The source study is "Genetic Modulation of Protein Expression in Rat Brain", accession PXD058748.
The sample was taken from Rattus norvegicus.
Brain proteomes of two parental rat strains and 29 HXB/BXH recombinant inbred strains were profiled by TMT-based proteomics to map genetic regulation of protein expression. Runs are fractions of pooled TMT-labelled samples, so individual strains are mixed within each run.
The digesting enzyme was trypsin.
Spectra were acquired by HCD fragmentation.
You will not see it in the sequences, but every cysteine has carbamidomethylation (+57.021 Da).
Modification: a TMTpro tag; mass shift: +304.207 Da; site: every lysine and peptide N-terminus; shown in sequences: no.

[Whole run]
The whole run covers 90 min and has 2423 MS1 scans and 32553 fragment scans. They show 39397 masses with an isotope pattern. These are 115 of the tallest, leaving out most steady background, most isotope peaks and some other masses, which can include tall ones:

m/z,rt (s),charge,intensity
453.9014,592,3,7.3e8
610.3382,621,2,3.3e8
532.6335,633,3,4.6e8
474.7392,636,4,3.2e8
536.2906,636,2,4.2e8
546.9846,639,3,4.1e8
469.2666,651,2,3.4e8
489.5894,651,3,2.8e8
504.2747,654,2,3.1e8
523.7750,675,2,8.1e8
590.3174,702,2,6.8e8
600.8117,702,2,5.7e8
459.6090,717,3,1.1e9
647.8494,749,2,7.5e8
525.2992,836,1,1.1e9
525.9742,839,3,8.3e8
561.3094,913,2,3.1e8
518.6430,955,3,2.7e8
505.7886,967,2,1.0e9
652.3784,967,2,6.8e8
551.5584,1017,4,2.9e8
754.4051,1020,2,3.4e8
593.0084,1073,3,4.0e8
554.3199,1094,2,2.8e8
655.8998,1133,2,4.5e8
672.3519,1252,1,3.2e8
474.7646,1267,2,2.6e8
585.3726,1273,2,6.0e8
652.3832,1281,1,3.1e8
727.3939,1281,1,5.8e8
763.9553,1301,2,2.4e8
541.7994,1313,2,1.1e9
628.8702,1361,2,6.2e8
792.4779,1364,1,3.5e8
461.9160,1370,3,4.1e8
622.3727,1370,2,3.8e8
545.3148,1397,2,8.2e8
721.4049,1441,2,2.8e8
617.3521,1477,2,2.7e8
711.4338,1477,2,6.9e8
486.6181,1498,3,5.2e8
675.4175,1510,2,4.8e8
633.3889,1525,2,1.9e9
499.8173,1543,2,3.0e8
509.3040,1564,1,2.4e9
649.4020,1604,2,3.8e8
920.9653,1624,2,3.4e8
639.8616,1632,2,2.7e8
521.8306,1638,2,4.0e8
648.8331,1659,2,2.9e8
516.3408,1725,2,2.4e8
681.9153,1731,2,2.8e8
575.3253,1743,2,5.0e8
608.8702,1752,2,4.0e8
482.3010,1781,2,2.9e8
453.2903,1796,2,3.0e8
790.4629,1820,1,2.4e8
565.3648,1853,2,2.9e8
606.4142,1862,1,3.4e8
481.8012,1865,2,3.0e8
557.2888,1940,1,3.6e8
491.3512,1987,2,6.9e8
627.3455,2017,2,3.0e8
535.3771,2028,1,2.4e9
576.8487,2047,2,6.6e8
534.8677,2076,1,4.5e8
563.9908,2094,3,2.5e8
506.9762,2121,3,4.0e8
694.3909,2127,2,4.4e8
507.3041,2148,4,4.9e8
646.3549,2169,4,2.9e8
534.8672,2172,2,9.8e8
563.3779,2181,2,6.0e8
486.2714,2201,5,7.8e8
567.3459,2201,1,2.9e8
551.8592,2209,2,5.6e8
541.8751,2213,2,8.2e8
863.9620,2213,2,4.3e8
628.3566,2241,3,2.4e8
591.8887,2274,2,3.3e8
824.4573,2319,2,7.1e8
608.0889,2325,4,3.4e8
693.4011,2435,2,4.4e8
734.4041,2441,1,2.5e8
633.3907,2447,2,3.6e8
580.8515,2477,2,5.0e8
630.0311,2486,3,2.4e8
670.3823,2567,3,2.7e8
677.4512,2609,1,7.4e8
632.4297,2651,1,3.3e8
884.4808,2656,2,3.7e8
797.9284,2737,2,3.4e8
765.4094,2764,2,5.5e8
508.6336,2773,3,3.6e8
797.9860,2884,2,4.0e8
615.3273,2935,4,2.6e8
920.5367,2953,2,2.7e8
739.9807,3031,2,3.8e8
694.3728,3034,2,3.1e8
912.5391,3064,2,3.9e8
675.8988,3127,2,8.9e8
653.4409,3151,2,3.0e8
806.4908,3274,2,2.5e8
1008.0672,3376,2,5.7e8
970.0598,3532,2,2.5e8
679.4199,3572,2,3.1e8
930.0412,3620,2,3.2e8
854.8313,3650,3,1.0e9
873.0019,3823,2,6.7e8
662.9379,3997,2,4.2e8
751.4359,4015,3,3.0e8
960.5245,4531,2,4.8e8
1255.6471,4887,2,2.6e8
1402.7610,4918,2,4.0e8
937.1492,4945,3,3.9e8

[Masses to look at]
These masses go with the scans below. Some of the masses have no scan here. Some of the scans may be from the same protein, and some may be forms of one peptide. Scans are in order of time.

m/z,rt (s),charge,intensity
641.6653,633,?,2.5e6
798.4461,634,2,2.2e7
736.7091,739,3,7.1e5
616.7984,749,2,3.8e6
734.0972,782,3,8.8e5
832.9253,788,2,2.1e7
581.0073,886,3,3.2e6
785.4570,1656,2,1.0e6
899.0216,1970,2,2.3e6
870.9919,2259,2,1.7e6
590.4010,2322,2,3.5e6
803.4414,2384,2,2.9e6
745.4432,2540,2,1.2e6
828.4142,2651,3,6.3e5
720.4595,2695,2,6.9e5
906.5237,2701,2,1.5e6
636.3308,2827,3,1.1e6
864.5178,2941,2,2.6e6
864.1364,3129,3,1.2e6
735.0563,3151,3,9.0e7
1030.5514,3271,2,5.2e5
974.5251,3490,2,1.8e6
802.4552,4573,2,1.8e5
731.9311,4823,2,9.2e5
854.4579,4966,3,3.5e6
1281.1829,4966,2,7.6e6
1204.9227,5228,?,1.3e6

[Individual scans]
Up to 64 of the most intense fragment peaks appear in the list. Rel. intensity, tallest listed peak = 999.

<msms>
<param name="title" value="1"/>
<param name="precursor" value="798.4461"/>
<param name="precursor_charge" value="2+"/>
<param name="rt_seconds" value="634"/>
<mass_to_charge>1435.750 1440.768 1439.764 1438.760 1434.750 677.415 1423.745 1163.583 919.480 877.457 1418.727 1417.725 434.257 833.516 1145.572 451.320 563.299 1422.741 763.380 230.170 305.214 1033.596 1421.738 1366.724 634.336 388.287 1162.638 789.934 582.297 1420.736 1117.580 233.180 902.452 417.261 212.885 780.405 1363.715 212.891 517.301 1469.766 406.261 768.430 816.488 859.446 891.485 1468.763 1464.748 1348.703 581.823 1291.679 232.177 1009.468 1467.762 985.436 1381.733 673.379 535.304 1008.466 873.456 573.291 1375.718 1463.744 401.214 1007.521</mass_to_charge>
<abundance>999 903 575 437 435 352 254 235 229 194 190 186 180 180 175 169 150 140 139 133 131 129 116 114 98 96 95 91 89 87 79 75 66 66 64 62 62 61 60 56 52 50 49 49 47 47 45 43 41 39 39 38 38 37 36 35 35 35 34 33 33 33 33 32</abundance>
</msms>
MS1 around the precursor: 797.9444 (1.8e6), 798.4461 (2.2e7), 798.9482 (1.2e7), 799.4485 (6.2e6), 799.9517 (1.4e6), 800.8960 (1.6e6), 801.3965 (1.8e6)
Peak annotations:
- y1 +K, 451.32
- y3 +PE, 677.42
- y4 +R, 833.52
- y4^2+, 417.26
- y6 +AE, 1033.60
- y6^2+, 517.30
- y7 +E, 1162.64
- y7^2+, 581.82
- b1 +E, 434.26
- b2 +E, 563.30
- b3 +A, 634.34
- b4 +E, 763.38
- b5 +R, 919.48
- b7 +PE, 1145.57
- b7^2+, 573.29
- y4-NH3, 816.49
- b5-NH3, 902.45
- a1, 406.26
- a2, 535.30
- a5, 891.49
- a7, 1117.58
- p-NH3^2+, 789.93
- cleaved tag, 305.21
Match: EEAERPEK, probability 99%

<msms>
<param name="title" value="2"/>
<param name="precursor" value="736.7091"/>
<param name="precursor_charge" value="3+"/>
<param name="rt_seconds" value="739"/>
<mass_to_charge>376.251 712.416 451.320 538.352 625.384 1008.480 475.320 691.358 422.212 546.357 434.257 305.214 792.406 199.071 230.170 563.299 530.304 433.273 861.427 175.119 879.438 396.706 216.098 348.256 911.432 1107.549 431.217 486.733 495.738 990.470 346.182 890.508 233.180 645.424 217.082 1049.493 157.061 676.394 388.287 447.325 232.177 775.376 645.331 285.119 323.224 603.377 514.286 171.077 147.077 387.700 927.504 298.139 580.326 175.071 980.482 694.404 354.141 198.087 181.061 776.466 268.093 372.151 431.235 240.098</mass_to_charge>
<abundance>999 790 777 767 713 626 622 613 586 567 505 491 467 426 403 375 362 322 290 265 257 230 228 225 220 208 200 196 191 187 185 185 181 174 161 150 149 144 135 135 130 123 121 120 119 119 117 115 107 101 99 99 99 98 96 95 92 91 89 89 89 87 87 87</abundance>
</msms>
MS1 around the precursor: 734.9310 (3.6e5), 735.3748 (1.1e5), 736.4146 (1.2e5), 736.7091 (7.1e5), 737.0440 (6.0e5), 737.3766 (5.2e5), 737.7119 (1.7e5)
Peak annotations:
- y1 +K, 451.32
- y2 +S, 538.35
- y3 +S, 625.38
- y4 +S, 712.42
- y6 +SQ, 927.50
- b1 +E, 434.26
- b2 +E, 563.30
- b3 +Q, 691.36
- b4 +T, 792.41
- b5 +S, 879.44
- b6 +E, 1008.48
- b7 +V, 1107.55
- y4-H2O, 694.40
- b4-NH3, 775.38
- b5-H2O, 861.43
- b6-H2O, 990.47
- a6, 980.48
- SS-CO internal, 147.08
- SS-H2O internal, 157.06
- SS internal, 175.07
- SQ-H2O internal, 198.09
- SE-H2O internal, 199.07
- SQ internal, 216.10
- SE internal, 217.08
- cleaved tag, 305.21
Match: EEQTSEVSSSQSSSK, probability 99%

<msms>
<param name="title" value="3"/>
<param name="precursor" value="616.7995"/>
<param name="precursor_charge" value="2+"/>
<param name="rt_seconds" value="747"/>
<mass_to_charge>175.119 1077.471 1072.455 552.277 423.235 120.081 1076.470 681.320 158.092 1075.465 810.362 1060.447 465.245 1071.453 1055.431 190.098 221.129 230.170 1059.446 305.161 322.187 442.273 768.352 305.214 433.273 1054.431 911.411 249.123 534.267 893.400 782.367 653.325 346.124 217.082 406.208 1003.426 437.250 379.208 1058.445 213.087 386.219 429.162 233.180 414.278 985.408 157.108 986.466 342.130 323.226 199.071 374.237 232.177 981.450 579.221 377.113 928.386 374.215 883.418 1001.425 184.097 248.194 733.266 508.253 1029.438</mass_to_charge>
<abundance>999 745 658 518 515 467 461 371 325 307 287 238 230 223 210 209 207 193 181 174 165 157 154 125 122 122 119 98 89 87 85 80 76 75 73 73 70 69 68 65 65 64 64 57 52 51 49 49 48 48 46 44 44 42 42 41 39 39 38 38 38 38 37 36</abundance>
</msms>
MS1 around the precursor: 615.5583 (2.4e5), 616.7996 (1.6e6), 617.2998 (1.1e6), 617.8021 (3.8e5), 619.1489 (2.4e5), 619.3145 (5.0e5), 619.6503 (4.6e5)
Peak annotations:
- y1 +R, 175.12
- y2 +F, 322.19
- y3 +T, 423.24
- y6 +SEE, 768.35
- b1 +C, 465.25
- b2 +S, 552.28
- b3 +E, 681.32
- b4 +E, 810.36
- b5 +T, 911.41
- y1-H2O, 157.11
- y1-NH3, 158.09
- y2-NH3, 305.16
- y3-NH3, 406.21
- b2-H2O, 534.27
- b5-H2O, 893.40
- a1, 437.25
- a3, 653.33
- a4, 782.37
- a5, 883.42
- SE-H2O internal, 199.07
- SE internal, 217.08
- TF-CO internal, 221.13
- TF internal, 249.12
- SEE internal, 346.12
- imm(F), 120.08
- cleaved tag, 305.21
Match: CSEETFR, probability 98%

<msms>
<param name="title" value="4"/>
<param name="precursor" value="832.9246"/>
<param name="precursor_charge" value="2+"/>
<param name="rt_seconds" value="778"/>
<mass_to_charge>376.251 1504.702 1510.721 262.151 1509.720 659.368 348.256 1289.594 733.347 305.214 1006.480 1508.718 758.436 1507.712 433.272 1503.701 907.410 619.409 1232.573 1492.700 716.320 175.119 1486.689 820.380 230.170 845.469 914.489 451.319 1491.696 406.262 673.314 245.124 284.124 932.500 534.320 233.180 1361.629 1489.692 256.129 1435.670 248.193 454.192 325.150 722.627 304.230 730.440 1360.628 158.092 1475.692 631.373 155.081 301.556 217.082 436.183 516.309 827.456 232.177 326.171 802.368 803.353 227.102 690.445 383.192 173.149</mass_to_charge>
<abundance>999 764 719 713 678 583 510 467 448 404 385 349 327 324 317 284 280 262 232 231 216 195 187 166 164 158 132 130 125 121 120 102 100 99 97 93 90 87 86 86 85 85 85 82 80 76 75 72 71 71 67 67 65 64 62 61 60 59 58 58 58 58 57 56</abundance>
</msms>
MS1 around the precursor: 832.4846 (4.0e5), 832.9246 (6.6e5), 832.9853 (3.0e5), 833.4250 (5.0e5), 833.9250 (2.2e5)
Peak annotations:
- y1 +R, 175.12
- y2 +S, 262.15
- y7, 733.35
- y8 +S, 820.38
- y9 +S, 907.41
- y10 +V, 1006.48
- y12 +PE, 1232.57
- y13 +G, 1289.59
- b1 +A, 376.25
- b2 +G, 433.27
- b4 +PE, 659.37
- b5 +V, 758.44
- b6 +S, 845.47
- b7 +S, 932.50
- y1-NH3, 158.09
- y2-NH3, 245.12
- y7-NH3, 716.32
- y8-H2O, 802.37
- y8-NH3, 803.35
- b6-H2O, 827.46
- b7-H2O, 914.49
- a1, 348.26
- a4, 631.37
- a5, 730.44
- GP internal, 155.08
- SE internal, 217.08
- PE internal, 227.10
- PGT internal, 256.13
- GPE internal, 284.12
- PEV internal, 326.17
- GPEV internal, 383.19
- cleaved tag, 305.21
Match: AGPEVSSPGTSESR, probability 99%

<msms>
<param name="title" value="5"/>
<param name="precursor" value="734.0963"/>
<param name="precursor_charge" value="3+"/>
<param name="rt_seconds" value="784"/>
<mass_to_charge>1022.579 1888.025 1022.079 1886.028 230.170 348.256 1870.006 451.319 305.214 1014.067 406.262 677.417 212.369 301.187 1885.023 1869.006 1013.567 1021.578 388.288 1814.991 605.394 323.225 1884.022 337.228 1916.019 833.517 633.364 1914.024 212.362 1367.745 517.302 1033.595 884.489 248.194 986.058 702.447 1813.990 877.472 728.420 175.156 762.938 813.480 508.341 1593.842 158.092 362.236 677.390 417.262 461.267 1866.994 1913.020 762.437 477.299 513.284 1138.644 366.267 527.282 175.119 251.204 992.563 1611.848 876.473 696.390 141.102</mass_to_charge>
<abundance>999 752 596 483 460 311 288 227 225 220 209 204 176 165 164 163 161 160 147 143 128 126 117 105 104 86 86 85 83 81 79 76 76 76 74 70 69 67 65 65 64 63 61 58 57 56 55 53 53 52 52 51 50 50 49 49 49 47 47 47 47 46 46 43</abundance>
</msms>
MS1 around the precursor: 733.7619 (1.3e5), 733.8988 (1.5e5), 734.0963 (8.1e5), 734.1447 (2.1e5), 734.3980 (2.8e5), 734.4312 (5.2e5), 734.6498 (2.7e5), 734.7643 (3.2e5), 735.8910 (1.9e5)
Against scan 1, this peptide measures about 604.39 Da heavier. Recurring here: that scan's y1, y3, y4, y4^2+, y6 and y6^2+.
Peak annotations:
- y1 +K, 451.32
- y3 +PE, 677.42
- y4 +R, 833.52
- y4^2+, 417.26
- y6 +AE, 1033.60
- y6^2+, 517.30
- b1 +T, 406.26
- b2 +A, 477.30
- b8^2+, 762.44
- p-NH3^3+, 728.42
- cleaved tag, 305.21
- b8^2+ iso1, 762.94
Match: TAKEEAERPEK, probability 90%

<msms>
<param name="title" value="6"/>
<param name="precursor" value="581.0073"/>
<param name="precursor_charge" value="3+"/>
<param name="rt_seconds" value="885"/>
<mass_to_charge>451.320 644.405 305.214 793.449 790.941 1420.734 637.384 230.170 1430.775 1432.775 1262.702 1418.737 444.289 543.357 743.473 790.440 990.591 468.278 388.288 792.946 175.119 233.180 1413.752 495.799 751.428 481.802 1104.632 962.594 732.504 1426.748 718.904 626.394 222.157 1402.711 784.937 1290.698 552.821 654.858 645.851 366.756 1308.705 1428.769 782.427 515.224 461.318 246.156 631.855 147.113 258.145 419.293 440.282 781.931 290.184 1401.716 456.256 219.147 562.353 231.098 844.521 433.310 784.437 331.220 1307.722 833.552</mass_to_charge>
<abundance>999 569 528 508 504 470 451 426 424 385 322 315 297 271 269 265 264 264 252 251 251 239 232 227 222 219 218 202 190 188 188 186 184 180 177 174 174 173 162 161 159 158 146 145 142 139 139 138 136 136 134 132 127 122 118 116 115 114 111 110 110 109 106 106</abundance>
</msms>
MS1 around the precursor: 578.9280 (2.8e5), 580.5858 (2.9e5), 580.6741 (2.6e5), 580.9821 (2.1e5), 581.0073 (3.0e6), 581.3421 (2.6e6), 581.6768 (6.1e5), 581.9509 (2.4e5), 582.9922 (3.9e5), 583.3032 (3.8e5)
Peak annotations:
- y1 +K, 451.32
- y3 +GE, 637.38
- y4 +N, 751.43
- b1 +R, 461.32
- b3^2+ +VT, 331.22
- b6 +VTE, 990.59
- b6^2+, 495.80
- b7 +N, 1104.63
- b7^2+, 552.82
- b9 +GE, 1290.70
- b9^2+, 645.85
- y1-H2O, 433.31
- y2-H2O, 562.35
- y9-H2O, 1262.70
- y9-H2O^2+, 631.86
- b2-NH3, 543.36
- b3-NH3, 644.41
- b4-NH3, 743.47
- b5-NH3, 844.52
- a6, 962.59
- cleaved tag, 305.21
Match: RVTVTENGEK, probability 99%

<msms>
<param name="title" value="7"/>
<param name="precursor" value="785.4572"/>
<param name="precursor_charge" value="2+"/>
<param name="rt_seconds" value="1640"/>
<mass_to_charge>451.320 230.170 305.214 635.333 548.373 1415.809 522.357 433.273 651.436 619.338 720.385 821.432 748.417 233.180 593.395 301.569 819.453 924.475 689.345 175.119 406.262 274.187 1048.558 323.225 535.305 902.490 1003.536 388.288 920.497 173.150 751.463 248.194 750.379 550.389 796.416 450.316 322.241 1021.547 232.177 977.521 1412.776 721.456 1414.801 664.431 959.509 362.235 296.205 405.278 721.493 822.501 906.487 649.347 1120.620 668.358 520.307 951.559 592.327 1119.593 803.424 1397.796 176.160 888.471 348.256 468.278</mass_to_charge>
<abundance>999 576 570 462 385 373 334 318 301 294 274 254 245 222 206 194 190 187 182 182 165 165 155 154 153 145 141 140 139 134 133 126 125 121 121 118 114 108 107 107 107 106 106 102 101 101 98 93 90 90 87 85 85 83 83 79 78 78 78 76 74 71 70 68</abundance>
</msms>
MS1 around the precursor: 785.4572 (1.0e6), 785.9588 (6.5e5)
Peak annotations:
- y1 +K, 451.32
- y2 +A, 522.36
- y3 +A, 593.40
- y4 +A, 664.43
- y5 +S, 751.46
- y6 +A, 822.50
- b1 +Q, 433.27
- b2 +S, 520.31
- b3 +D, 635.33
- b4 +L, 748.42
- b5 +A, 819.45
- b6 +S, 906.49
- b7 +A, 977.52
- b8 +A, 1048.56
- b9 +A, 1119.59
- y9-NH3, 1120.62
- b6-H2O, 888.47
- b7-H2O, 959.51
- a1, 405.28
- cleaved tag, 305.21
Match: QSDLASAAAK, probability 99%

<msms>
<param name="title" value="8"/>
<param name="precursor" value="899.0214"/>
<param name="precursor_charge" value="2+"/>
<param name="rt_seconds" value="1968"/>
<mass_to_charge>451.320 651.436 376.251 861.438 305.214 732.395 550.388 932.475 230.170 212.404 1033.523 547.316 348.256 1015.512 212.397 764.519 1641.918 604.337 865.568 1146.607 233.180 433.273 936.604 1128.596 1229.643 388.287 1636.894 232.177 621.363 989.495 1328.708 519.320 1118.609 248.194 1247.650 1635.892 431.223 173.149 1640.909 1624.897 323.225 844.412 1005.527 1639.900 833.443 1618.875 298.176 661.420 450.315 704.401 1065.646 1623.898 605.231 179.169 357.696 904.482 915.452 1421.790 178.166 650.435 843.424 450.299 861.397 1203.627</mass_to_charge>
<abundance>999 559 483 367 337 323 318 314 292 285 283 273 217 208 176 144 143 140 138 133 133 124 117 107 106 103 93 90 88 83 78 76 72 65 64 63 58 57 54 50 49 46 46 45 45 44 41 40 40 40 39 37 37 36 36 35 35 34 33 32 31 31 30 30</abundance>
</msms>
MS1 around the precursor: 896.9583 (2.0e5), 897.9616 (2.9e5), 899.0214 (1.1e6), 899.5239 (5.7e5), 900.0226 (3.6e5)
Peak annotations:
- y1 +K, 451.32
- y2 +V, 550.39
- y3 +T, 651.44
- y4 +I, 764.52
- y5 +T, 865.57
- y6 +A, 936.60
- y7 +E, 1065.65
- y11, 1421.79
- b1 +A, 376.25
- b2 +G, 433.27
- b3 +N, 547.32
- b4 +G, 604.34
- b5 +Q, 732.40
- b6 +E, 861.44
- b7 +A, 932.48
- b8 +T, 1033.52
- b9 +I, 1146.61
- b10 +T, 1247.65
- b6-H2O, 843.42
- b6-NH3, 844.41
- b7-NH3, 915.45
- b8-H2O, 1015.51
- b9-H2O, 1128.60
- b10-H2O, 1229.64
- b11-H2O, 1328.71
- a1, 348.26
- a3, 519.32
- a5, 704.40
- a6, 833.44
- a7, 904.48
- a8, 1005.53
- a9, 1118.61
- cleaved tag, 305.21
Match: AGNGQEATITVK, probability 99%

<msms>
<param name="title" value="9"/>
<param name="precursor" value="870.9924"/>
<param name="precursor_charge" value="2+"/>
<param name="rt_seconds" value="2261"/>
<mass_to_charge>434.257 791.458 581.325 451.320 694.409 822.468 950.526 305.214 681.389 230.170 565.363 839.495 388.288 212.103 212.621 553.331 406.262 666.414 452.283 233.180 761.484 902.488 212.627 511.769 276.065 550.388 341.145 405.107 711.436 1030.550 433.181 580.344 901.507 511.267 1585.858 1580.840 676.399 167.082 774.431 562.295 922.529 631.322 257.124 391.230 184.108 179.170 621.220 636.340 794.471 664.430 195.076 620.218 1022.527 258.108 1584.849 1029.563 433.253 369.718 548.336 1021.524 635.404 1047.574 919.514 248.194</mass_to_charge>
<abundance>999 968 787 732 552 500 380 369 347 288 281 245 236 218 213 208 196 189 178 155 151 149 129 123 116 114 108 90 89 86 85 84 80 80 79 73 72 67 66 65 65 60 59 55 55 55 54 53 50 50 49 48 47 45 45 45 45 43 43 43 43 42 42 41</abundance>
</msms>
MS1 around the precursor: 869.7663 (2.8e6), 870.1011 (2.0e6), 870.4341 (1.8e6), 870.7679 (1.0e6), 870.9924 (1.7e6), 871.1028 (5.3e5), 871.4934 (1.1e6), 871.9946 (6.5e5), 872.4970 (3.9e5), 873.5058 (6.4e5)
Peak annotations:
- y1 +K, 451.32
- y2 +N, 565.36
- y4 +PE, 791.46
- y5 +Q, 919.51
- b1 +E, 434.26
- b2 +F, 581.33
- b3 +I, 694.41
- b4 +Q, 822.47
- b5 +Q, 950.53
- b6 +P, 1047.57
- y2-NH3, 548.34
- y4-NH3, 774.43
- y5-H2O, 901.51
- y5-NH3, 902.49
- b3-H2O, 676.40
- b6-H2O, 1029.56
- b6-NH3, 1030.55
- a1, 406.26
- a2, 553.33
- a3, 666.41
- a4, 794.47
- a5, 922.53
- QQ internal, 257.12
- PEN internal, 341.15
- cleaved tag, 305.21
Match: EFIQQPENK, probability 99%

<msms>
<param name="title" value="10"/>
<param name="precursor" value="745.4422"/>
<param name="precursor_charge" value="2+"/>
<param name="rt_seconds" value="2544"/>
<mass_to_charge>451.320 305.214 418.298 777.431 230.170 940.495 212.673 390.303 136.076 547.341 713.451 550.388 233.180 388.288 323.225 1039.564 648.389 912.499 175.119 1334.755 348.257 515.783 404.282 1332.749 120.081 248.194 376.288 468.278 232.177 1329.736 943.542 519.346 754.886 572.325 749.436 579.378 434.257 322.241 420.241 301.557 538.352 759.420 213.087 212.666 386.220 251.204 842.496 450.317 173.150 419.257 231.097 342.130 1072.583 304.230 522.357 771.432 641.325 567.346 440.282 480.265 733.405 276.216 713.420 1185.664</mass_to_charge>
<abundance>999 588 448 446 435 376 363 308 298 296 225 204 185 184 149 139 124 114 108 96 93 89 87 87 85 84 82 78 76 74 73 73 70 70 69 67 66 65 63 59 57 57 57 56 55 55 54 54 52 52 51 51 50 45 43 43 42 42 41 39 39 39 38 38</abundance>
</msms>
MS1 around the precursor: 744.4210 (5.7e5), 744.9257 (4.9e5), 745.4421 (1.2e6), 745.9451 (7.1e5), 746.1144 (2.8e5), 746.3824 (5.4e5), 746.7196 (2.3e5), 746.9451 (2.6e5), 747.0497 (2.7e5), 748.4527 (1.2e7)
Peak annotations:
- y1 +K, 451.32
- y2 +V, 550.39
- y3 +Y, 713.45
- y4 +E, 842.50
- y5 +T, 943.54
- y6 +E, 1072.58
- b1 +L, 418.30
- b2 +E, 547.34
- b3 +T, 648.39
- b4 +E, 777.43
- b5 +Y, 940.50
- b6 +V, 1039.56
- b4-H2O, 759.42
- a1, 390.30
- a2, 519.35
- a4, 749.44
- a5, 912.50
- ET-H2O internal, 213.09
- ET internal, 231.10
- imm(Y), 136.08
- cleaved tag, 305.21
Match: LETEYVK, probability 90%

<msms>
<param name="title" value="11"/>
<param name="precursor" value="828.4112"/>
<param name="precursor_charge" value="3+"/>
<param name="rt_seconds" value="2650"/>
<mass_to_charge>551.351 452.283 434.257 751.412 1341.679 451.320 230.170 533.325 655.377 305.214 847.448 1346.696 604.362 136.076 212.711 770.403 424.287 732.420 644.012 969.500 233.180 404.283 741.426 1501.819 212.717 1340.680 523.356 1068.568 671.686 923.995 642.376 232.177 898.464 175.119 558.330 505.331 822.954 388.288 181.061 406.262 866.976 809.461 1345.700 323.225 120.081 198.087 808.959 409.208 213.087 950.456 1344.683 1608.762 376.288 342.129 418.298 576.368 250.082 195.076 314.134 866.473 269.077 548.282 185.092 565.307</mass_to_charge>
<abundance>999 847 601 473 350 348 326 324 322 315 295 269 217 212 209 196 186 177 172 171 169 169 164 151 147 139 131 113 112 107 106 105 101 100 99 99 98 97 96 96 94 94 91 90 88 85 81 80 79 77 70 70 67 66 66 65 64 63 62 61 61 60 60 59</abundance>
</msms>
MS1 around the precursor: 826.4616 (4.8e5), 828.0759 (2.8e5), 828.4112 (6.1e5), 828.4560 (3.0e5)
Peak annotations:
- b1 +F, 452.28
- b2 +V, 551.35
- b7^2+, 558.33
- b9^2+ +PA, 642.38
- b11^2+ +PT, 741.43
- b12^2+ +Y, 822.95
- b13^2+ +S, 866.47
- b11-H2O^2+, 732.42
- a1, 424.29
- a2, 523.36
- PPVD internal, 409.21
- PPVDR internal, 565.31
- imm(F), 120.08
- imm(Y), 136.08
- cleaved tag, 305.21
- b13^2+ iso1, 866.98
Match: FVPPVDRPAPTYSNM[+15.9949]EEVD, probability 90%

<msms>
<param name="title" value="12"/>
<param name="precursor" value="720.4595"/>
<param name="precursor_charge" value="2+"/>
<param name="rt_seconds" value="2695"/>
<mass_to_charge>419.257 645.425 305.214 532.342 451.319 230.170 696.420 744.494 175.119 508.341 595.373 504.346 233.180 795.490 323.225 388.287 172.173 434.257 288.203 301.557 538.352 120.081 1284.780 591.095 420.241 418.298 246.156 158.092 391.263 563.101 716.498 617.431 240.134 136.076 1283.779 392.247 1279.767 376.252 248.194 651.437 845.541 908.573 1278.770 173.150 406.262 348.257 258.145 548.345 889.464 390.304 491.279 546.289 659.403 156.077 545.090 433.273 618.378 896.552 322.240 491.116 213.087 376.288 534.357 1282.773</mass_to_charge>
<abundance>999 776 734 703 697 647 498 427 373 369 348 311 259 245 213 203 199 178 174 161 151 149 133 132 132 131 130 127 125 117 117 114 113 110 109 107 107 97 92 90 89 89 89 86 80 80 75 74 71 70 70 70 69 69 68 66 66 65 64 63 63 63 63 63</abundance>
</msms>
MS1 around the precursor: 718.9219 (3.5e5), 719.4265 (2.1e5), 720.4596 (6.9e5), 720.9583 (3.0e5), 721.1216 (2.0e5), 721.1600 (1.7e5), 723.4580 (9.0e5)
Peak annotations:
- y1 +K, 451.32
- y2 +G, 508.34
- y3 +S, 595.37
- y4 +T, 696.42
- y5 +V, 795.49
- y6 +L, 908.57
- b1 +N, 419.26
- b2 +L, 532.34
- b3 +L, 645.43
- b4 +V, 744.49
- b5 +T, 845.54
- a1, 391.26
- a2, 504.35
- a3, 617.43
- a4, 716.50
- cleaved tag, 305.21
Match: NLLVTSGK, probability 95%

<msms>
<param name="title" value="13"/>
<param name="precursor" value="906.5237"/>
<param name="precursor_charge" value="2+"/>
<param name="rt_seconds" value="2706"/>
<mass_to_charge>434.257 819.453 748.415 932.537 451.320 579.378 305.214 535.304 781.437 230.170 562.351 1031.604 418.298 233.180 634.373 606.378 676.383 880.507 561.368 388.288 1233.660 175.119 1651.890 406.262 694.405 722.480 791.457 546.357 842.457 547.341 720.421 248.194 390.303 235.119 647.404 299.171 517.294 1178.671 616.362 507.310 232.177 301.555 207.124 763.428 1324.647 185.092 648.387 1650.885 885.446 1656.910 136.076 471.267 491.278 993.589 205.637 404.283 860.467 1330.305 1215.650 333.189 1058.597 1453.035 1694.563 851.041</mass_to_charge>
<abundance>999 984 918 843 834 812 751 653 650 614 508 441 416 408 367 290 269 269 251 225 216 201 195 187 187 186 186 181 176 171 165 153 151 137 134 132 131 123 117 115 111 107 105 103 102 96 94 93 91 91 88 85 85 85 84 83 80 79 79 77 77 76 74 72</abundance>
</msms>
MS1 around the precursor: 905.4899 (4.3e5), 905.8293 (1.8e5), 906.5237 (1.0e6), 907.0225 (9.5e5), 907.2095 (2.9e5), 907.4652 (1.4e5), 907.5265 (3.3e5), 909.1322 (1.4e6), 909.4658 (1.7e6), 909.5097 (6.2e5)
Peak annotations:
- y1 +K, 451.32
- y2 +Q, 579.38
- y3 +D, 694.41
- y4 +S, 781.44
- y5 +V, 880.51
- y6 +L, 993.59
- y8 +NA, 1178.67
- b1 +E, 434.26
- b2 +T, 535.30
- b3 +V, 634.37
- b4 +N, 748.42
- b5 +A, 819.45
- b6 +L, 932.54
- b7 +V, 1031.60
- b9 +SD, 1233.66
- y2-H2O, 561.37
- y2-NH3, 562.35
- y4-H2O, 763.43
- b2-H2O, 517.29
- b3-H2O, 616.36
- b9-H2O, 1215.65
- a1, 406.26
- a2, 507.31
- a3, 606.38
- a4, 720.42
- a5, 791.46
- NAL internal, 299.17
- cleaved tag, 305.21
Match: ETVNALVSDQK, probability 99%

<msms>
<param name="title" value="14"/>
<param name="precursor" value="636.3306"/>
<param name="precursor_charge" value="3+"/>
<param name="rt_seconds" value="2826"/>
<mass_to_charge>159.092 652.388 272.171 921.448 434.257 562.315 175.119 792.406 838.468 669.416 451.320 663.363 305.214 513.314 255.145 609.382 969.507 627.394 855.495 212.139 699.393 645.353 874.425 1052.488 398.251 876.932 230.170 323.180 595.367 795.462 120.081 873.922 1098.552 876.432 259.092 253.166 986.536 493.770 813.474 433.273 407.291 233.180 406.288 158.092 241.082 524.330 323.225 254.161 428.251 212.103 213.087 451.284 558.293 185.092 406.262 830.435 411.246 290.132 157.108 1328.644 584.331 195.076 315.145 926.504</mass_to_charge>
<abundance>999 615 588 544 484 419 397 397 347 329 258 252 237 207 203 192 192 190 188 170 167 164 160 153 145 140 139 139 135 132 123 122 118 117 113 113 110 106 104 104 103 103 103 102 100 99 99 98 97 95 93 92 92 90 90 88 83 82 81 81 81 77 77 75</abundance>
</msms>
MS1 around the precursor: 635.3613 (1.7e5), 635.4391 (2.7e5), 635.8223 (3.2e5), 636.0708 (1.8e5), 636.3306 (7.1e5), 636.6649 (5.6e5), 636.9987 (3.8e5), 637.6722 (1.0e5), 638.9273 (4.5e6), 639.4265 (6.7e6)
Peak annotations:
- y1 +R, 175.12
- y2 +P, 272.17
- y6, 669.42
- y7 +W, 855.50
- y7^2+, 428.25
- y8 +M, 986.54
- y8^2+, 493.77
- y9^2+ +E, 558.29
- b1 +E, 434.26
- b2 +Q, 562.32
- b3 +T, 663.36
- b4 +E, 792.41
- b5 +E, 921.45
- b6 +M, 1052.49
- y1-H2O, 157.11
- y1-NH3, 158.09
- y2-H2O, 254.16
- y2-NH3, 255.15
- y3-NH3, 411.25
- y4-NH3, 524.33
- y5-NH3, 595.37
- y6-NH3, 652.39
- y7-NH3, 838.47
- y8-NH3, 969.51
- y9-NH3, 1098.55
- y11-NH3, 1328.64
- b3-H2O, 645.35
- a1, 406.26
- EE-H2O internal, 241.08
- EE internal, 259.09
- WGA internal, 315.15
- GALR internal, 398.25
- imm(W), 159.09
- cleaved tag, 305.21
Match: EQTEEMWGALRPR, probability 99%

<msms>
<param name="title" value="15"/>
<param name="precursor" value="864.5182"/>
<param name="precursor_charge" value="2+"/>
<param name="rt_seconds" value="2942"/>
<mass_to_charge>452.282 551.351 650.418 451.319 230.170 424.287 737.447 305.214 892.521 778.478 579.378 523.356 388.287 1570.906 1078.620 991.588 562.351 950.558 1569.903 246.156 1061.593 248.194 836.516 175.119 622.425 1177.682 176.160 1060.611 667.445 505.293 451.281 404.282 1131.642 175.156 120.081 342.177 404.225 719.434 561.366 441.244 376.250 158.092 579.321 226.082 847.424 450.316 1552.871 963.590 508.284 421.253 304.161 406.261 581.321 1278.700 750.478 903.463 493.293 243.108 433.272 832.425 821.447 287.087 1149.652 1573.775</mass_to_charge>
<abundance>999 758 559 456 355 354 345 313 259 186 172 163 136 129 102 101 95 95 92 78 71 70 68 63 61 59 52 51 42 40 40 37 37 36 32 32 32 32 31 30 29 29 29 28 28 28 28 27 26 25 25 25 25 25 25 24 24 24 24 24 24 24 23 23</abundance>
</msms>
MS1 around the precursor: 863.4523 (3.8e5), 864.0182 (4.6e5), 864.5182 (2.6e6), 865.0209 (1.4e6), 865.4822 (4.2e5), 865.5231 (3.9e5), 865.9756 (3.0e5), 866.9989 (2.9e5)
Peak annotations:
- y1 +K, 451.32
- y2 +Q, 579.38
- y4 +SA, 737.45
- y5 +V, 836.52
- y6 +N, 950.56
- y8 +VQ, 1177.68
- b1 +F, 452.28
- b2 +V, 551.35
- b3 +V, 650.42
- b4 +Q, 778.48
- b5 +N, 892.52
- b6 +V, 991.59
- b7 +S, 1078.62
- b8 +A, 1149.65
- y2-H2O, 561.37
- y2-NH3, 562.35
- y4-H2O, 719.43
- b7-H2O, 1060.61
- b7-NH3, 1061.59
- b8-H2O, 1131.64
- a1, 424.29
- a2, 523.36
- a3, 622.43
- a4, 750.48
- a6, 963.59
- QN internal, 243.11
- VQN internal, 342.18
- VVQN internal, 441.24
- imm(F), 120.08
- cleaved tag, 305.21
Match: FVVQNVSAQK, probability 99%

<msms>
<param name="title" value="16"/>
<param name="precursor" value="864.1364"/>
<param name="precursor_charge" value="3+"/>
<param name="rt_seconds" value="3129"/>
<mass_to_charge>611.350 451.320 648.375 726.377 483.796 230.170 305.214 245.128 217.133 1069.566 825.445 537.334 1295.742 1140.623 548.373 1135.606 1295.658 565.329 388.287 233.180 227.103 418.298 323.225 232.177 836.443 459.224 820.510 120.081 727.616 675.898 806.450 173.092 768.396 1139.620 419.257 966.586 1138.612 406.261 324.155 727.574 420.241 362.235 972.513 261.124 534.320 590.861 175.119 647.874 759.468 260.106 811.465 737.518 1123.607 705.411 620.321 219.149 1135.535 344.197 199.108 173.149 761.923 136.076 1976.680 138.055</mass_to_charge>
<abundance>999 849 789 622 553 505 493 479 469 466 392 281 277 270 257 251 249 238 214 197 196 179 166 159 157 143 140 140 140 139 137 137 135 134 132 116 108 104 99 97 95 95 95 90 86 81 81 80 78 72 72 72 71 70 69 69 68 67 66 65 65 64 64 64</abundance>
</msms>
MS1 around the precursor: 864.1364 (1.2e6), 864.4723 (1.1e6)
Peak annotations:
- y1 +K, 451.32
- y2 +C, 611.35
- y3 +D, 726.38
- y4 +V, 825.45
- y5 +F, 972.51
- y6 +P, 1069.57
- y8 +PE, 1295.66
- b1 +K, 737.52
- b3 +ND, 966.59
- b3^2+, 483.80
- b4^2+ +T, 534.32
- b5^2+ +L, 590.86
- b6 +D, 1295.74
- b6^2+, 648.38
- PE-CO internal, 199.11
- PF-CO internal, 217.13
- PE internal, 227.10
- PF internal, 245.13
- PEP internal, 324.16
- PFV internal, 344.20
- PFVD internal, 459.22
- imm(F), 120.08
- cleaved tag, 305.21
Match: KNDTLDPEPFVDCK, probability 99%

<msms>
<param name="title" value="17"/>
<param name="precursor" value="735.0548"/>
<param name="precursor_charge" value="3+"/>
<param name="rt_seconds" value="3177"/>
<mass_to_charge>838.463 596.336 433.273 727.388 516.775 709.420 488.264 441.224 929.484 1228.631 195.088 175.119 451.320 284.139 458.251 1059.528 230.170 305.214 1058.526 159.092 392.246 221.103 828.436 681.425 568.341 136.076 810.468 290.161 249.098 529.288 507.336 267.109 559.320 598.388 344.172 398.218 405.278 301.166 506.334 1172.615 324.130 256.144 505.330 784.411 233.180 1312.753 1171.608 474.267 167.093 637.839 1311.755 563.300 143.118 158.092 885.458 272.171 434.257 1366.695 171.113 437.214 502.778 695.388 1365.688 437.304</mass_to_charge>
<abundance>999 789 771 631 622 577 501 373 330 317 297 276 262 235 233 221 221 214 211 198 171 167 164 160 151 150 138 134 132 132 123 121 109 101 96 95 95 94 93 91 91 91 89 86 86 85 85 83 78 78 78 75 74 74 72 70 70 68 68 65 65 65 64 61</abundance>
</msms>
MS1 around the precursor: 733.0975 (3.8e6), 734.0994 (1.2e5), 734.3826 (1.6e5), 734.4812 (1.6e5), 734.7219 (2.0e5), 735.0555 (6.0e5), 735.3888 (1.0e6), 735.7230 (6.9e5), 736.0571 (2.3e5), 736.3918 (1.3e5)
Peak annotations:
- y1 +R, 175.12
- y3 +PW, 458.25
- y4 +A, 529.29
- y6 +PT, 727.39
- y7 +T, 828.44
- y8 +T, 929.48
- y9 +E, 1058.53
- y10 +L, 1171.61
- y11 +G, 1228.63
- y12 +H, 1365.69
- b1 +Q, 433.27
- b2 +Y, 596.34
- b3 +L, 709.42
- b4 +E, 838.46
- b5^2+ +H, 488.26
- b6^2+ +G, 516.78
- b8^2+ +LE, 637.84
- y1-NH3, 158.09
- y2-NH3, 344.17
- y3-NH3, 441.22
- a1, 405.28
- a2, 568.34
- a3, 681.43
- a4, 810.47
- GL-CO internal, 143.12
- HG-CO internal, 167.09
- GL internal, 171.11
- HG internal, 195.09
- EH-H2O internal, 249.10
- PW-CO internal, 256.14
- EH internal, 267.11
- PW internal, 284.14
- EHG internal, 324.13
- LEHG internal, 437.21
- imm(Y), 136.08
- imm(W), 159.09
- cleaved tag, 305.21
- y9 iso1, 1059.53
- y10 iso1, 1172.62
- y12 iso1, 1366.70
Match: QYLEHGLETTPTAPWR, probability 99%

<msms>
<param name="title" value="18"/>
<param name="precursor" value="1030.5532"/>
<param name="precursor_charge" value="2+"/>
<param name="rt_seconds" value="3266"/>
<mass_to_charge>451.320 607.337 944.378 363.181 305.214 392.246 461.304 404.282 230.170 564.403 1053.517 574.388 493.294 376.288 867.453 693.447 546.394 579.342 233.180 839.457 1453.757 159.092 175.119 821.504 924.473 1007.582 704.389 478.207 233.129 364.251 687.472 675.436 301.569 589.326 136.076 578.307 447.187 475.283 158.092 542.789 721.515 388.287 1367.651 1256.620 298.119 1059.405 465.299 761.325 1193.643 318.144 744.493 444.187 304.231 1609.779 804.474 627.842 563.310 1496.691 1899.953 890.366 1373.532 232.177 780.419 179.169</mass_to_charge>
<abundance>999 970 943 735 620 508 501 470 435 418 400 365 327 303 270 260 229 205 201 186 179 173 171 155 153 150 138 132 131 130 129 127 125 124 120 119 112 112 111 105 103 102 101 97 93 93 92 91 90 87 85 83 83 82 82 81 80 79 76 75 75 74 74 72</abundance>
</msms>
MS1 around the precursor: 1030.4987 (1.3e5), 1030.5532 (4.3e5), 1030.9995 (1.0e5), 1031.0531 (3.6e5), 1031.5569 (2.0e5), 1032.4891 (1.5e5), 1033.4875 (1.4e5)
Peak annotations:
- y1 +K, 451.32
- y2 +I, 564.40
- y3 +E, 693.45
- y4 +Q, 821.50
- y5 +W, 1007.58
- y7 +GE, 1193.64
- y9 +PY, 1453.76
- b1 +S, 392.25
- b2 +T, 493.29
- b3 +N, 607.34
- b4 +P, 704.39
- b5 +Y, 867.45
- b6 +G, 924.47
- b7 +E, 1053.52
- b9 +WQ, 1367.65
- b10 +E, 1496.69
- b11 +I, 1609.78
- y2-H2O, 546.39
- y3-H2O, 675.44
- y4-NH3, 804.47
- b2-H2O, 475.28
- b3-H2O, 589.33
- a1, 364.25
- a2, 465.30
- a3, 579.34
- a5, 839.46
- PYG internal, 318.14
- EWQ internal, 444.19
- PYGE internal, 447.19
- PYGEWQ internal, 761.33
- imm(Y), 136.08
- imm(W), 159.09
- cleaved tag, 305.21
Match: STNPYGEWQEIK, probability 99%

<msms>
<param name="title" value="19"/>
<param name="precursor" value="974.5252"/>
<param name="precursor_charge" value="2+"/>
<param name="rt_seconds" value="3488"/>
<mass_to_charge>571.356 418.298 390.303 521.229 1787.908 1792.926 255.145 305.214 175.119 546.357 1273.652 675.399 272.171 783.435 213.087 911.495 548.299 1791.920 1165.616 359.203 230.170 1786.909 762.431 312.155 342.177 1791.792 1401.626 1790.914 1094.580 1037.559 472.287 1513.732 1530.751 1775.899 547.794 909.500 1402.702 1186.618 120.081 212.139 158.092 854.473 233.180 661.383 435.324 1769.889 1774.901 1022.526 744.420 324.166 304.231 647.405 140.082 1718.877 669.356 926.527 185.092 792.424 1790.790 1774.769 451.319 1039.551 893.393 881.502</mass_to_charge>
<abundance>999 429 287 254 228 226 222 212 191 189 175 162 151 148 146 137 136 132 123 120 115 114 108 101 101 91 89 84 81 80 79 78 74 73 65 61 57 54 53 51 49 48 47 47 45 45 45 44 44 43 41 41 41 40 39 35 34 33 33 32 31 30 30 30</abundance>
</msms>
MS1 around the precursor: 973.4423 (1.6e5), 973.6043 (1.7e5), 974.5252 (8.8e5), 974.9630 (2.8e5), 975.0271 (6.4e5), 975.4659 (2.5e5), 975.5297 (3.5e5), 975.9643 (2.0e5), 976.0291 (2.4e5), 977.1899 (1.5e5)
Peak annotations:
- y1 +R, 175.12
- y2 +P, 272.17
- y3 +S, 359.20
- y4 +I, 472.29
- y5 +V, 571.36
- y7 +PD, 783.44
- y8 +A, 854.47
- y9 +G, 911.50
- y10 +Q, 1039.55
- y11 +F, 1186.62
- y12 +S, 1273.65
- y13 +E, 1402.70
- y14 +Q, 1530.75
- b1 +L, 418.30
- b2 +Q, 546.36
- b3 +E, 675.40
- b4 +S, 762.43
- b5 +F, 909.50
- b6 +Q, 1037.56
- b7 +G, 1094.58
- b8 +A, 1165.62
- y1-NH3, 158.09
- y2-NH3, 255.15
- y3-NH3, 342.18
- y6-NH3, 669.36
- y10-NH3, 1022.53
- y14-NH3, 1513.73
- b4-H2O, 744.42
- a1, 390.30
- a3, 647.41
- a5, 881.50
- SP internal, 185.09
- PD internal, 213.09
- PDV internal, 312.16
- imm(F), 120.08
- cleaved tag, 305.21
Match: LQESFQGAPDVISPR, probability 99%

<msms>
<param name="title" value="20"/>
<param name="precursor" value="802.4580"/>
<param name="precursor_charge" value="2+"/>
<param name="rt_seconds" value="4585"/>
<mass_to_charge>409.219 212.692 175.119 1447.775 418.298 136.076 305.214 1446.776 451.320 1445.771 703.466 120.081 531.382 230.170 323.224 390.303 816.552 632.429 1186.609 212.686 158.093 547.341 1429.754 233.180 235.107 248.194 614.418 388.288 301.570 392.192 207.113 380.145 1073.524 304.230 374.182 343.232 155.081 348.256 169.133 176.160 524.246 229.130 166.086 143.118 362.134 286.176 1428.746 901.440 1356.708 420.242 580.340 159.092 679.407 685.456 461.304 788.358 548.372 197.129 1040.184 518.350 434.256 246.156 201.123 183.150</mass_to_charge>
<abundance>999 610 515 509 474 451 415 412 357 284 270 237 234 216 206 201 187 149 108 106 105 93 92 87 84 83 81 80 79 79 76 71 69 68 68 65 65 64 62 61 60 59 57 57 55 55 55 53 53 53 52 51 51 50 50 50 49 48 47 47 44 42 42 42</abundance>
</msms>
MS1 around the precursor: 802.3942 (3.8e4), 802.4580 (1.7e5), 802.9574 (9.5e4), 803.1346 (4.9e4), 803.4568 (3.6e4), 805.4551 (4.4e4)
Peak annotations:
- y1 +R, 175.12
- y2 +A, 246.16
- y3 +Y, 409.22
- y4 +D, 524.25
- y6 +YT, 788.36
- y7 +I, 901.44
- y9 +TA, 1073.52
- y10 +I, 1186.61
- b1 +L, 418.30
- b2 +I, 531.38
- b3 +T, 632.43
- b4 +A, 703.47
- b5 +I, 816.55
- y1-NH3, 158.09
- y2-NH3, 229.13
- y3-NH3, 392.19
- b3-H2O, 614.42
- b4-H2O, 685.46
- a1, 390.30
- YA-CO internal, 207.11
- YA internal, 235.11
- ITA internal, 286.18
- YTD-H2O internal, 362.13
- YTD internal, 380.15
- imm(Y), 136.08
- cleaved tag, 305.21
Match: LITAIYTDYAR, probability 99%

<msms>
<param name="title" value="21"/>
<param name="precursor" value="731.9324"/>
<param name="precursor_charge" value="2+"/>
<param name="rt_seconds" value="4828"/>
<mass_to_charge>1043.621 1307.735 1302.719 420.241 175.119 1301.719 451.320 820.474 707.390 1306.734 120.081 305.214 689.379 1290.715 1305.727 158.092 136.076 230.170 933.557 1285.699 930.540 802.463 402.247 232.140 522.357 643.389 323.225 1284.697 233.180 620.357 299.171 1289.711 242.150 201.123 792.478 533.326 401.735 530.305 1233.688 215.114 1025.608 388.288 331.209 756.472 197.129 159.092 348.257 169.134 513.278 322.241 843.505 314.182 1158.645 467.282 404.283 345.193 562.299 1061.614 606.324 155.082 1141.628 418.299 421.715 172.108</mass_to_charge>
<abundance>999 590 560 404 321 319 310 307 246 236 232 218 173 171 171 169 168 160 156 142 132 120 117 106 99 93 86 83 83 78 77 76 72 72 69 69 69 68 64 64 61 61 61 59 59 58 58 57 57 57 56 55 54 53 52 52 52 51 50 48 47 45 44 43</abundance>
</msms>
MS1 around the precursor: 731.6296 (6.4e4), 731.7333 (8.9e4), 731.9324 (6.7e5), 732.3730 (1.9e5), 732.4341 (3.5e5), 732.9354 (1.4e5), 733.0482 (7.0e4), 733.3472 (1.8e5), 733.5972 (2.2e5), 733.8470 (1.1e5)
Peak annotations:
- y1 +R, 175.12
- y2 +G, 232.14
- y3 +V, 331.21
- y4 +A, 402.25
- y5 +Q, 530.31
- y6 +L, 643.39
- y7 +L, 756.47
- y8 +S, 843.51
- y9 +S, 930.54
- y10 +L, 1043.62
- b1 +D, 420.24
- b2 +L, 533.33
- b3 +S, 620.36
- b4 +S, 707.39
- b5 +L, 820.47
- b6 +L, 933.56
- b7 +Q, 1061.61
- y1-NH3, 158.09
- y2-NH3, 215.11
- y3-NH3, 314.18
- y5-NH3, 513.28
- y10-H2O, 1025.61
- b4-H2O, 689.38
- b5-H2O, 802.46
- a5, 792.48
- LS internal, 201.12
- LQ internal, 242.15
- QAV internal, 299.17
- cleaved tag, 305.21
Match: DLSSLLQAVGR, probability 99%

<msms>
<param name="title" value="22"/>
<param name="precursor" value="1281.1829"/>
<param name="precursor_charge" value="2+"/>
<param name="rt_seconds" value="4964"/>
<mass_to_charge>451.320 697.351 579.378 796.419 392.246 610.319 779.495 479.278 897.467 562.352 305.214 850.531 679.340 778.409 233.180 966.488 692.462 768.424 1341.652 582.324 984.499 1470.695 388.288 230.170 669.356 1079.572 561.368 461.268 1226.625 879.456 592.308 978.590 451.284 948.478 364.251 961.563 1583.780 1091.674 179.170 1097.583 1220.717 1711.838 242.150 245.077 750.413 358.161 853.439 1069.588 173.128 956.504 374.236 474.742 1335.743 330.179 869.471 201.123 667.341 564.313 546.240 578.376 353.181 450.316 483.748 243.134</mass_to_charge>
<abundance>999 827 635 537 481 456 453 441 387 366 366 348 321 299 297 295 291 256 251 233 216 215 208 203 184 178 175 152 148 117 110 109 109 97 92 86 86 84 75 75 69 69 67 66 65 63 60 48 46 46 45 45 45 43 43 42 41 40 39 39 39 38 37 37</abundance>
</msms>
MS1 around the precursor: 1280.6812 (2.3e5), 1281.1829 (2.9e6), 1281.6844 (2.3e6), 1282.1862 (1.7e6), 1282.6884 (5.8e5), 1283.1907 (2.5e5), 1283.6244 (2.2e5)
Peak annotations:
- y1 +K, 451.32
- y2 +Q, 579.38
- y3 +I, 692.46
- y4 +S, 779.50
- y5 +A, 850.53
- y6 +Q, 978.59
- y7 +L, 1091.67
- y8 +E, 1220.72
- y9 +D, 1335.74
- b1 +S, 392.25
- b2 +S, 479.28
- b3 +M, 610.32
- b4 +S, 697.35
- b5 +V, 796.42
- b6 +T, 897.47
- b7 +S, 984.50
- b8 +L, 1097.58
- b9 +E, 1226.63
- b10 +D, 1341.65
- b11 +E, 1470.70
- b12 +L, 1583.78
- b13 +Q, 1711.84
- y2-H2O, 561.37
- y2-NH3, 562.35
- y6-NH3, 961.56
- b2-H2O, 461.27
- b3-H2O, 592.31
- b4-H2O, 679.34
- b5-H2O, 778.41
- b6-H2O, 879.46
- b7-H2O, 966.49
- b8-H2O, 1079.57
- a1, 364.25
- a2, 451.28
- a3, 582.32
- a4, 669.36
- a5, 768.42
- a6, 869.47
- a7, 956.50
- a8, 1069.59
- VT-CO internal, 173.13
- VT internal, 201.12
- LQ internal, 242.15
- LE internal, 243.13
- ED internal, 245.08
- LED internal, 358.16
- cleaved tag, 305.21
Match: SSMSVTSLEDELQASIQK, probability 99%

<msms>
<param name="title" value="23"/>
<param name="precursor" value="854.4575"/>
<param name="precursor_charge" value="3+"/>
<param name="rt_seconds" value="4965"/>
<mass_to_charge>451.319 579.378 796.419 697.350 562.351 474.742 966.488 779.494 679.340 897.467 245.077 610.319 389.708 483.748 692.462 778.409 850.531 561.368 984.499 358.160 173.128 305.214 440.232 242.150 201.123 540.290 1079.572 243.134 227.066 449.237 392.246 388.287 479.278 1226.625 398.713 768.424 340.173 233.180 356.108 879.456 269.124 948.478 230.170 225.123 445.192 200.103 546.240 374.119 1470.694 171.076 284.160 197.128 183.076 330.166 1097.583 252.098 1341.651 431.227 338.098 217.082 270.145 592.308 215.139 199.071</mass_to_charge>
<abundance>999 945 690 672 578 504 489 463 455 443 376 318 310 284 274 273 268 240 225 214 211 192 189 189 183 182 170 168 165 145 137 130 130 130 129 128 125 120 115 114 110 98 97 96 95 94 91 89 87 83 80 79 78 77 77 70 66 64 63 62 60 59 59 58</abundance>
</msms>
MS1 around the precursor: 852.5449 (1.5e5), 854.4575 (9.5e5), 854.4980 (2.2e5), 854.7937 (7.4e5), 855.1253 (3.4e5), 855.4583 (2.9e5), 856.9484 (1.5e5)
The same neutral mass as scan 22, at another charge and at about the same time. Recurring here: that scan's b9, b10, b11, y1, y2, y3, y4 and y5.
Peak annotations:
- y1 +K, 451.32
- y2 +Q, 579.38
- y3 +I, 692.46
- y4 +S, 779.49
- y5 +A, 850.53
- b1 +S, 392.25
- b2 +S, 479.28
- b3 +M, 610.32
- b4 +S, 697.35
- b5 +V, 796.42
- b6 +T, 897.47
- b7 +S, 984.50
- b8 +L, 1097.58
- b9 +E, 1226.63
- b10 +D, 1341.65
- b11 +E, 1470.69
- y2-H2O, 561.37
- y2-NH3, 562.35
- b3-H2O, 592.31
- b4-H2O, 679.34
- b5-H2O, 778.41
- b6-H2O, 879.46
- b7-H2O, 966.49
- b8-H2O, 1079.57
- a5, 768.42
- VT-CO internal, 173.13
- QA internal, 200.10
- VT internal, 201.12
- LE-CO internal, 215.14
- ED-CO internal, 217.08
- LE-H2O internal, 225.12
- ED-H2O internal, 227.07
- LQ internal, 242.15
- LE internal, 243.13
- ED internal, 245.08
- SLE internal, 330.17
- EDE-H2O internal, 356.11
- LED internal, 358.16
- EDE internal, 374.12
- SLED internal, 445.19
- cleaved tag, 305.21
Match: SSMSVTSLEDELQASIQK, probability 99%

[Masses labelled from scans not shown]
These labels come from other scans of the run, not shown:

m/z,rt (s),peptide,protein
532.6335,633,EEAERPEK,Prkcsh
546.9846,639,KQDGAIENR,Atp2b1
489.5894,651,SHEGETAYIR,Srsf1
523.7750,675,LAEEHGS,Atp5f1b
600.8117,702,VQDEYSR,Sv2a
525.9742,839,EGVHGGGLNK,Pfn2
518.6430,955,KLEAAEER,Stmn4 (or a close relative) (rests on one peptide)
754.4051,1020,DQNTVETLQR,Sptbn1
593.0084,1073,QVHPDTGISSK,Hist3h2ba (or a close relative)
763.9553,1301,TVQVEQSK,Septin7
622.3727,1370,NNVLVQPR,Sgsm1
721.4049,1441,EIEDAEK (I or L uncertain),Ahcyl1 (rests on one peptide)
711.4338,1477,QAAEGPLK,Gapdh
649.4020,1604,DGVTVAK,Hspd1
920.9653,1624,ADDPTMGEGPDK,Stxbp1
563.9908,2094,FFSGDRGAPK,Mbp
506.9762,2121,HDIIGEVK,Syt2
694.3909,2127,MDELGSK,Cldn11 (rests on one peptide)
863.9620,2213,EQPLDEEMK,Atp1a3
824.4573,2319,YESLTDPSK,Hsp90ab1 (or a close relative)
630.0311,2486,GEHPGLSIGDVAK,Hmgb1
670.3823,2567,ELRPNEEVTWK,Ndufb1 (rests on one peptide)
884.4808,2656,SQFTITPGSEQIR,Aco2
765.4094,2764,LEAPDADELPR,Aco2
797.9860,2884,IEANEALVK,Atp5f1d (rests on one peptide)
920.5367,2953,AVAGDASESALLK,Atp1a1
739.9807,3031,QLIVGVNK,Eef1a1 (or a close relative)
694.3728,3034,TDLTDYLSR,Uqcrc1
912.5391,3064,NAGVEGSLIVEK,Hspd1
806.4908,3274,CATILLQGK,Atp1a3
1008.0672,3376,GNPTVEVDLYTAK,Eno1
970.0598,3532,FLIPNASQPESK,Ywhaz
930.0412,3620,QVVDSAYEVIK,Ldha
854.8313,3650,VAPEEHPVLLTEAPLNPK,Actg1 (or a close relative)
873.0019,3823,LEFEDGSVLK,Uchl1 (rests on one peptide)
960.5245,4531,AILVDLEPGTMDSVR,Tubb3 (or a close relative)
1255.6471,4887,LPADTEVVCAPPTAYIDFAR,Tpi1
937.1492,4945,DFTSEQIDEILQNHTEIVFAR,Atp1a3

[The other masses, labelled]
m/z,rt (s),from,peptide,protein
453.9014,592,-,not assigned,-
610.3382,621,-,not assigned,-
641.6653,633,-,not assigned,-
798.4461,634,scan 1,EEAERPEK,Prkcsh
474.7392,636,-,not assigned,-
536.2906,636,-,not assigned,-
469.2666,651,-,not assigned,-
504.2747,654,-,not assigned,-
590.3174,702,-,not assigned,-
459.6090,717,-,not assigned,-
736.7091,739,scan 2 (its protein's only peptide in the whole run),EEQTSEVSSSQSSSK,Trappc12 (rests on one peptide)
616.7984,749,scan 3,CSEETFR,Elp3
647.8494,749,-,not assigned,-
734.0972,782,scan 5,TAKEEAERPEK,Prkcsh
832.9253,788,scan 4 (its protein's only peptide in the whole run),AGPEVSSPGTSESR,Hint3 (rests on one peptide)
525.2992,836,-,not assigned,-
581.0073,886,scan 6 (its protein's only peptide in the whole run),RVTVTENGEK,Fbll1 (rests on one peptide)
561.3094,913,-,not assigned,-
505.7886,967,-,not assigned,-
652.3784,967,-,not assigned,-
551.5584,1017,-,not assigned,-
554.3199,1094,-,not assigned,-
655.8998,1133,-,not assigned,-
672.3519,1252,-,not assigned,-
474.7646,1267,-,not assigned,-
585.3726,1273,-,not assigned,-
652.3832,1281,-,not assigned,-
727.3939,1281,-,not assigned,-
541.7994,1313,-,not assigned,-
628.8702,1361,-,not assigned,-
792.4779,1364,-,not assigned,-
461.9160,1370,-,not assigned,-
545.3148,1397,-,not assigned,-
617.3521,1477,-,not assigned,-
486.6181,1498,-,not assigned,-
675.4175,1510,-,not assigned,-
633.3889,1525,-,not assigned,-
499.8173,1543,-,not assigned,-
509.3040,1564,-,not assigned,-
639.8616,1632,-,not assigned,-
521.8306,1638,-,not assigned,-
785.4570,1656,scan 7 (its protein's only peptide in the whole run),QSDLASAAAK,Ints4 (rests on one peptide)
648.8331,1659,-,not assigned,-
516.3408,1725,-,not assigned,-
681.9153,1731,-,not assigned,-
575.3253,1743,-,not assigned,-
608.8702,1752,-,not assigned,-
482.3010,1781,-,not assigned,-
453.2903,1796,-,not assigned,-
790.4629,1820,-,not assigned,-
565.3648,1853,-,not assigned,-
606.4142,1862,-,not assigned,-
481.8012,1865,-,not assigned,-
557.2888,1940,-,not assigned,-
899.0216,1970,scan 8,AGNGQEATITVK,Hspg2
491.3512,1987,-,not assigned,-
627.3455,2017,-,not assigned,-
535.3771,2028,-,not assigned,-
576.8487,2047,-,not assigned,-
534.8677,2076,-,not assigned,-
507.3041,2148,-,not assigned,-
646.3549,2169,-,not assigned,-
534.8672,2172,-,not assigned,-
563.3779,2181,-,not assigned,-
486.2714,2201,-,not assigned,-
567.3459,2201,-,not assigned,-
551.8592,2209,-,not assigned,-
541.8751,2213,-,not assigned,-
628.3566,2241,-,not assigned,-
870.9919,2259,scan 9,EFIQQPENK,Smg1
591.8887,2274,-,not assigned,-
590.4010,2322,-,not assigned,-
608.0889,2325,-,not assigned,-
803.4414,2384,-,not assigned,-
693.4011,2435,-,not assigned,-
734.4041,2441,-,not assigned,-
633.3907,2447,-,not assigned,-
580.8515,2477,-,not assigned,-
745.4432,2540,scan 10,LETEYVK,Hspg2
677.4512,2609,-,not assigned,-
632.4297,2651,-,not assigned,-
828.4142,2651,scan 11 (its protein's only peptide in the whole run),FVPPVDRPAPTYSNM[+15.9949]EEVD,Usp19 (rests on one peptide)
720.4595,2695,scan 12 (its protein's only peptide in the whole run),NLLVTSGK,Wdr3 (rests on one peptide)
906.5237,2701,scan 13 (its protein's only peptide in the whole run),ETVNALVSDQK,Kdm3b (rests on one peptide)
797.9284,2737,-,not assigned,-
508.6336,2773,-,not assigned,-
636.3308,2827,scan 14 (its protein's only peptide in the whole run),EQTEEMWGALRPR,Ctbs (rests on one peptide)
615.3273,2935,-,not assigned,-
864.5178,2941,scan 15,FVVQNVSAQK,Hsph1
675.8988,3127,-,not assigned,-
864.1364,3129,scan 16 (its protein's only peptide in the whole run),KNDTLDPEPFVDCK,Crebbp (rests on one peptide)
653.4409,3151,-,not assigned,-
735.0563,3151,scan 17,QYLEHGLETTPTAPWR,Smg1
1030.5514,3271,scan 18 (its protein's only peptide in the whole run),STNPYGEWQEIK,Wbp4 (rests on one peptide)
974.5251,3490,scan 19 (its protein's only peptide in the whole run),LQESFQGAPDVISPR,Trim46 (rests on one peptide)
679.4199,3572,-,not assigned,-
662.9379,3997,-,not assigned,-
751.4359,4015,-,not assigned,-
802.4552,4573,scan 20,LITAIYTDYAR,Wdr11
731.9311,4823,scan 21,DLSSLLQAVGR,Xpo6
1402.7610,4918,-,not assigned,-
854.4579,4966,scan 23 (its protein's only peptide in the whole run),SSMSVTSLEDELQASIQK,Sfxn1 (rests on one peptide)
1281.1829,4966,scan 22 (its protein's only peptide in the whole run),SSMSVTSLEDELQASIQK,Sfxn1 (rests on one peptide)
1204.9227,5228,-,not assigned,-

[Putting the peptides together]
- Scans 1 and 5: 2 peptides of Glucosidase 2 subunit beta (Prkcsh, F7EM53). These scans cover residues 177-187 of its 525 residues.
- Scans 8 and 10: 2 peptides of Heparan sulfate proteoglycan 2 (Hspg2, F1LTJ5). These scans cover residues 119-125 and 2329-2340 of its 4408 residues.
- Scans 9 and 17: 2 peptides of Serine/threonine-protein kinase SMG1 (Smg1, A0A8I6GK52). These scans cover residues 172-180 and 1803-1818 of its 3658 residues.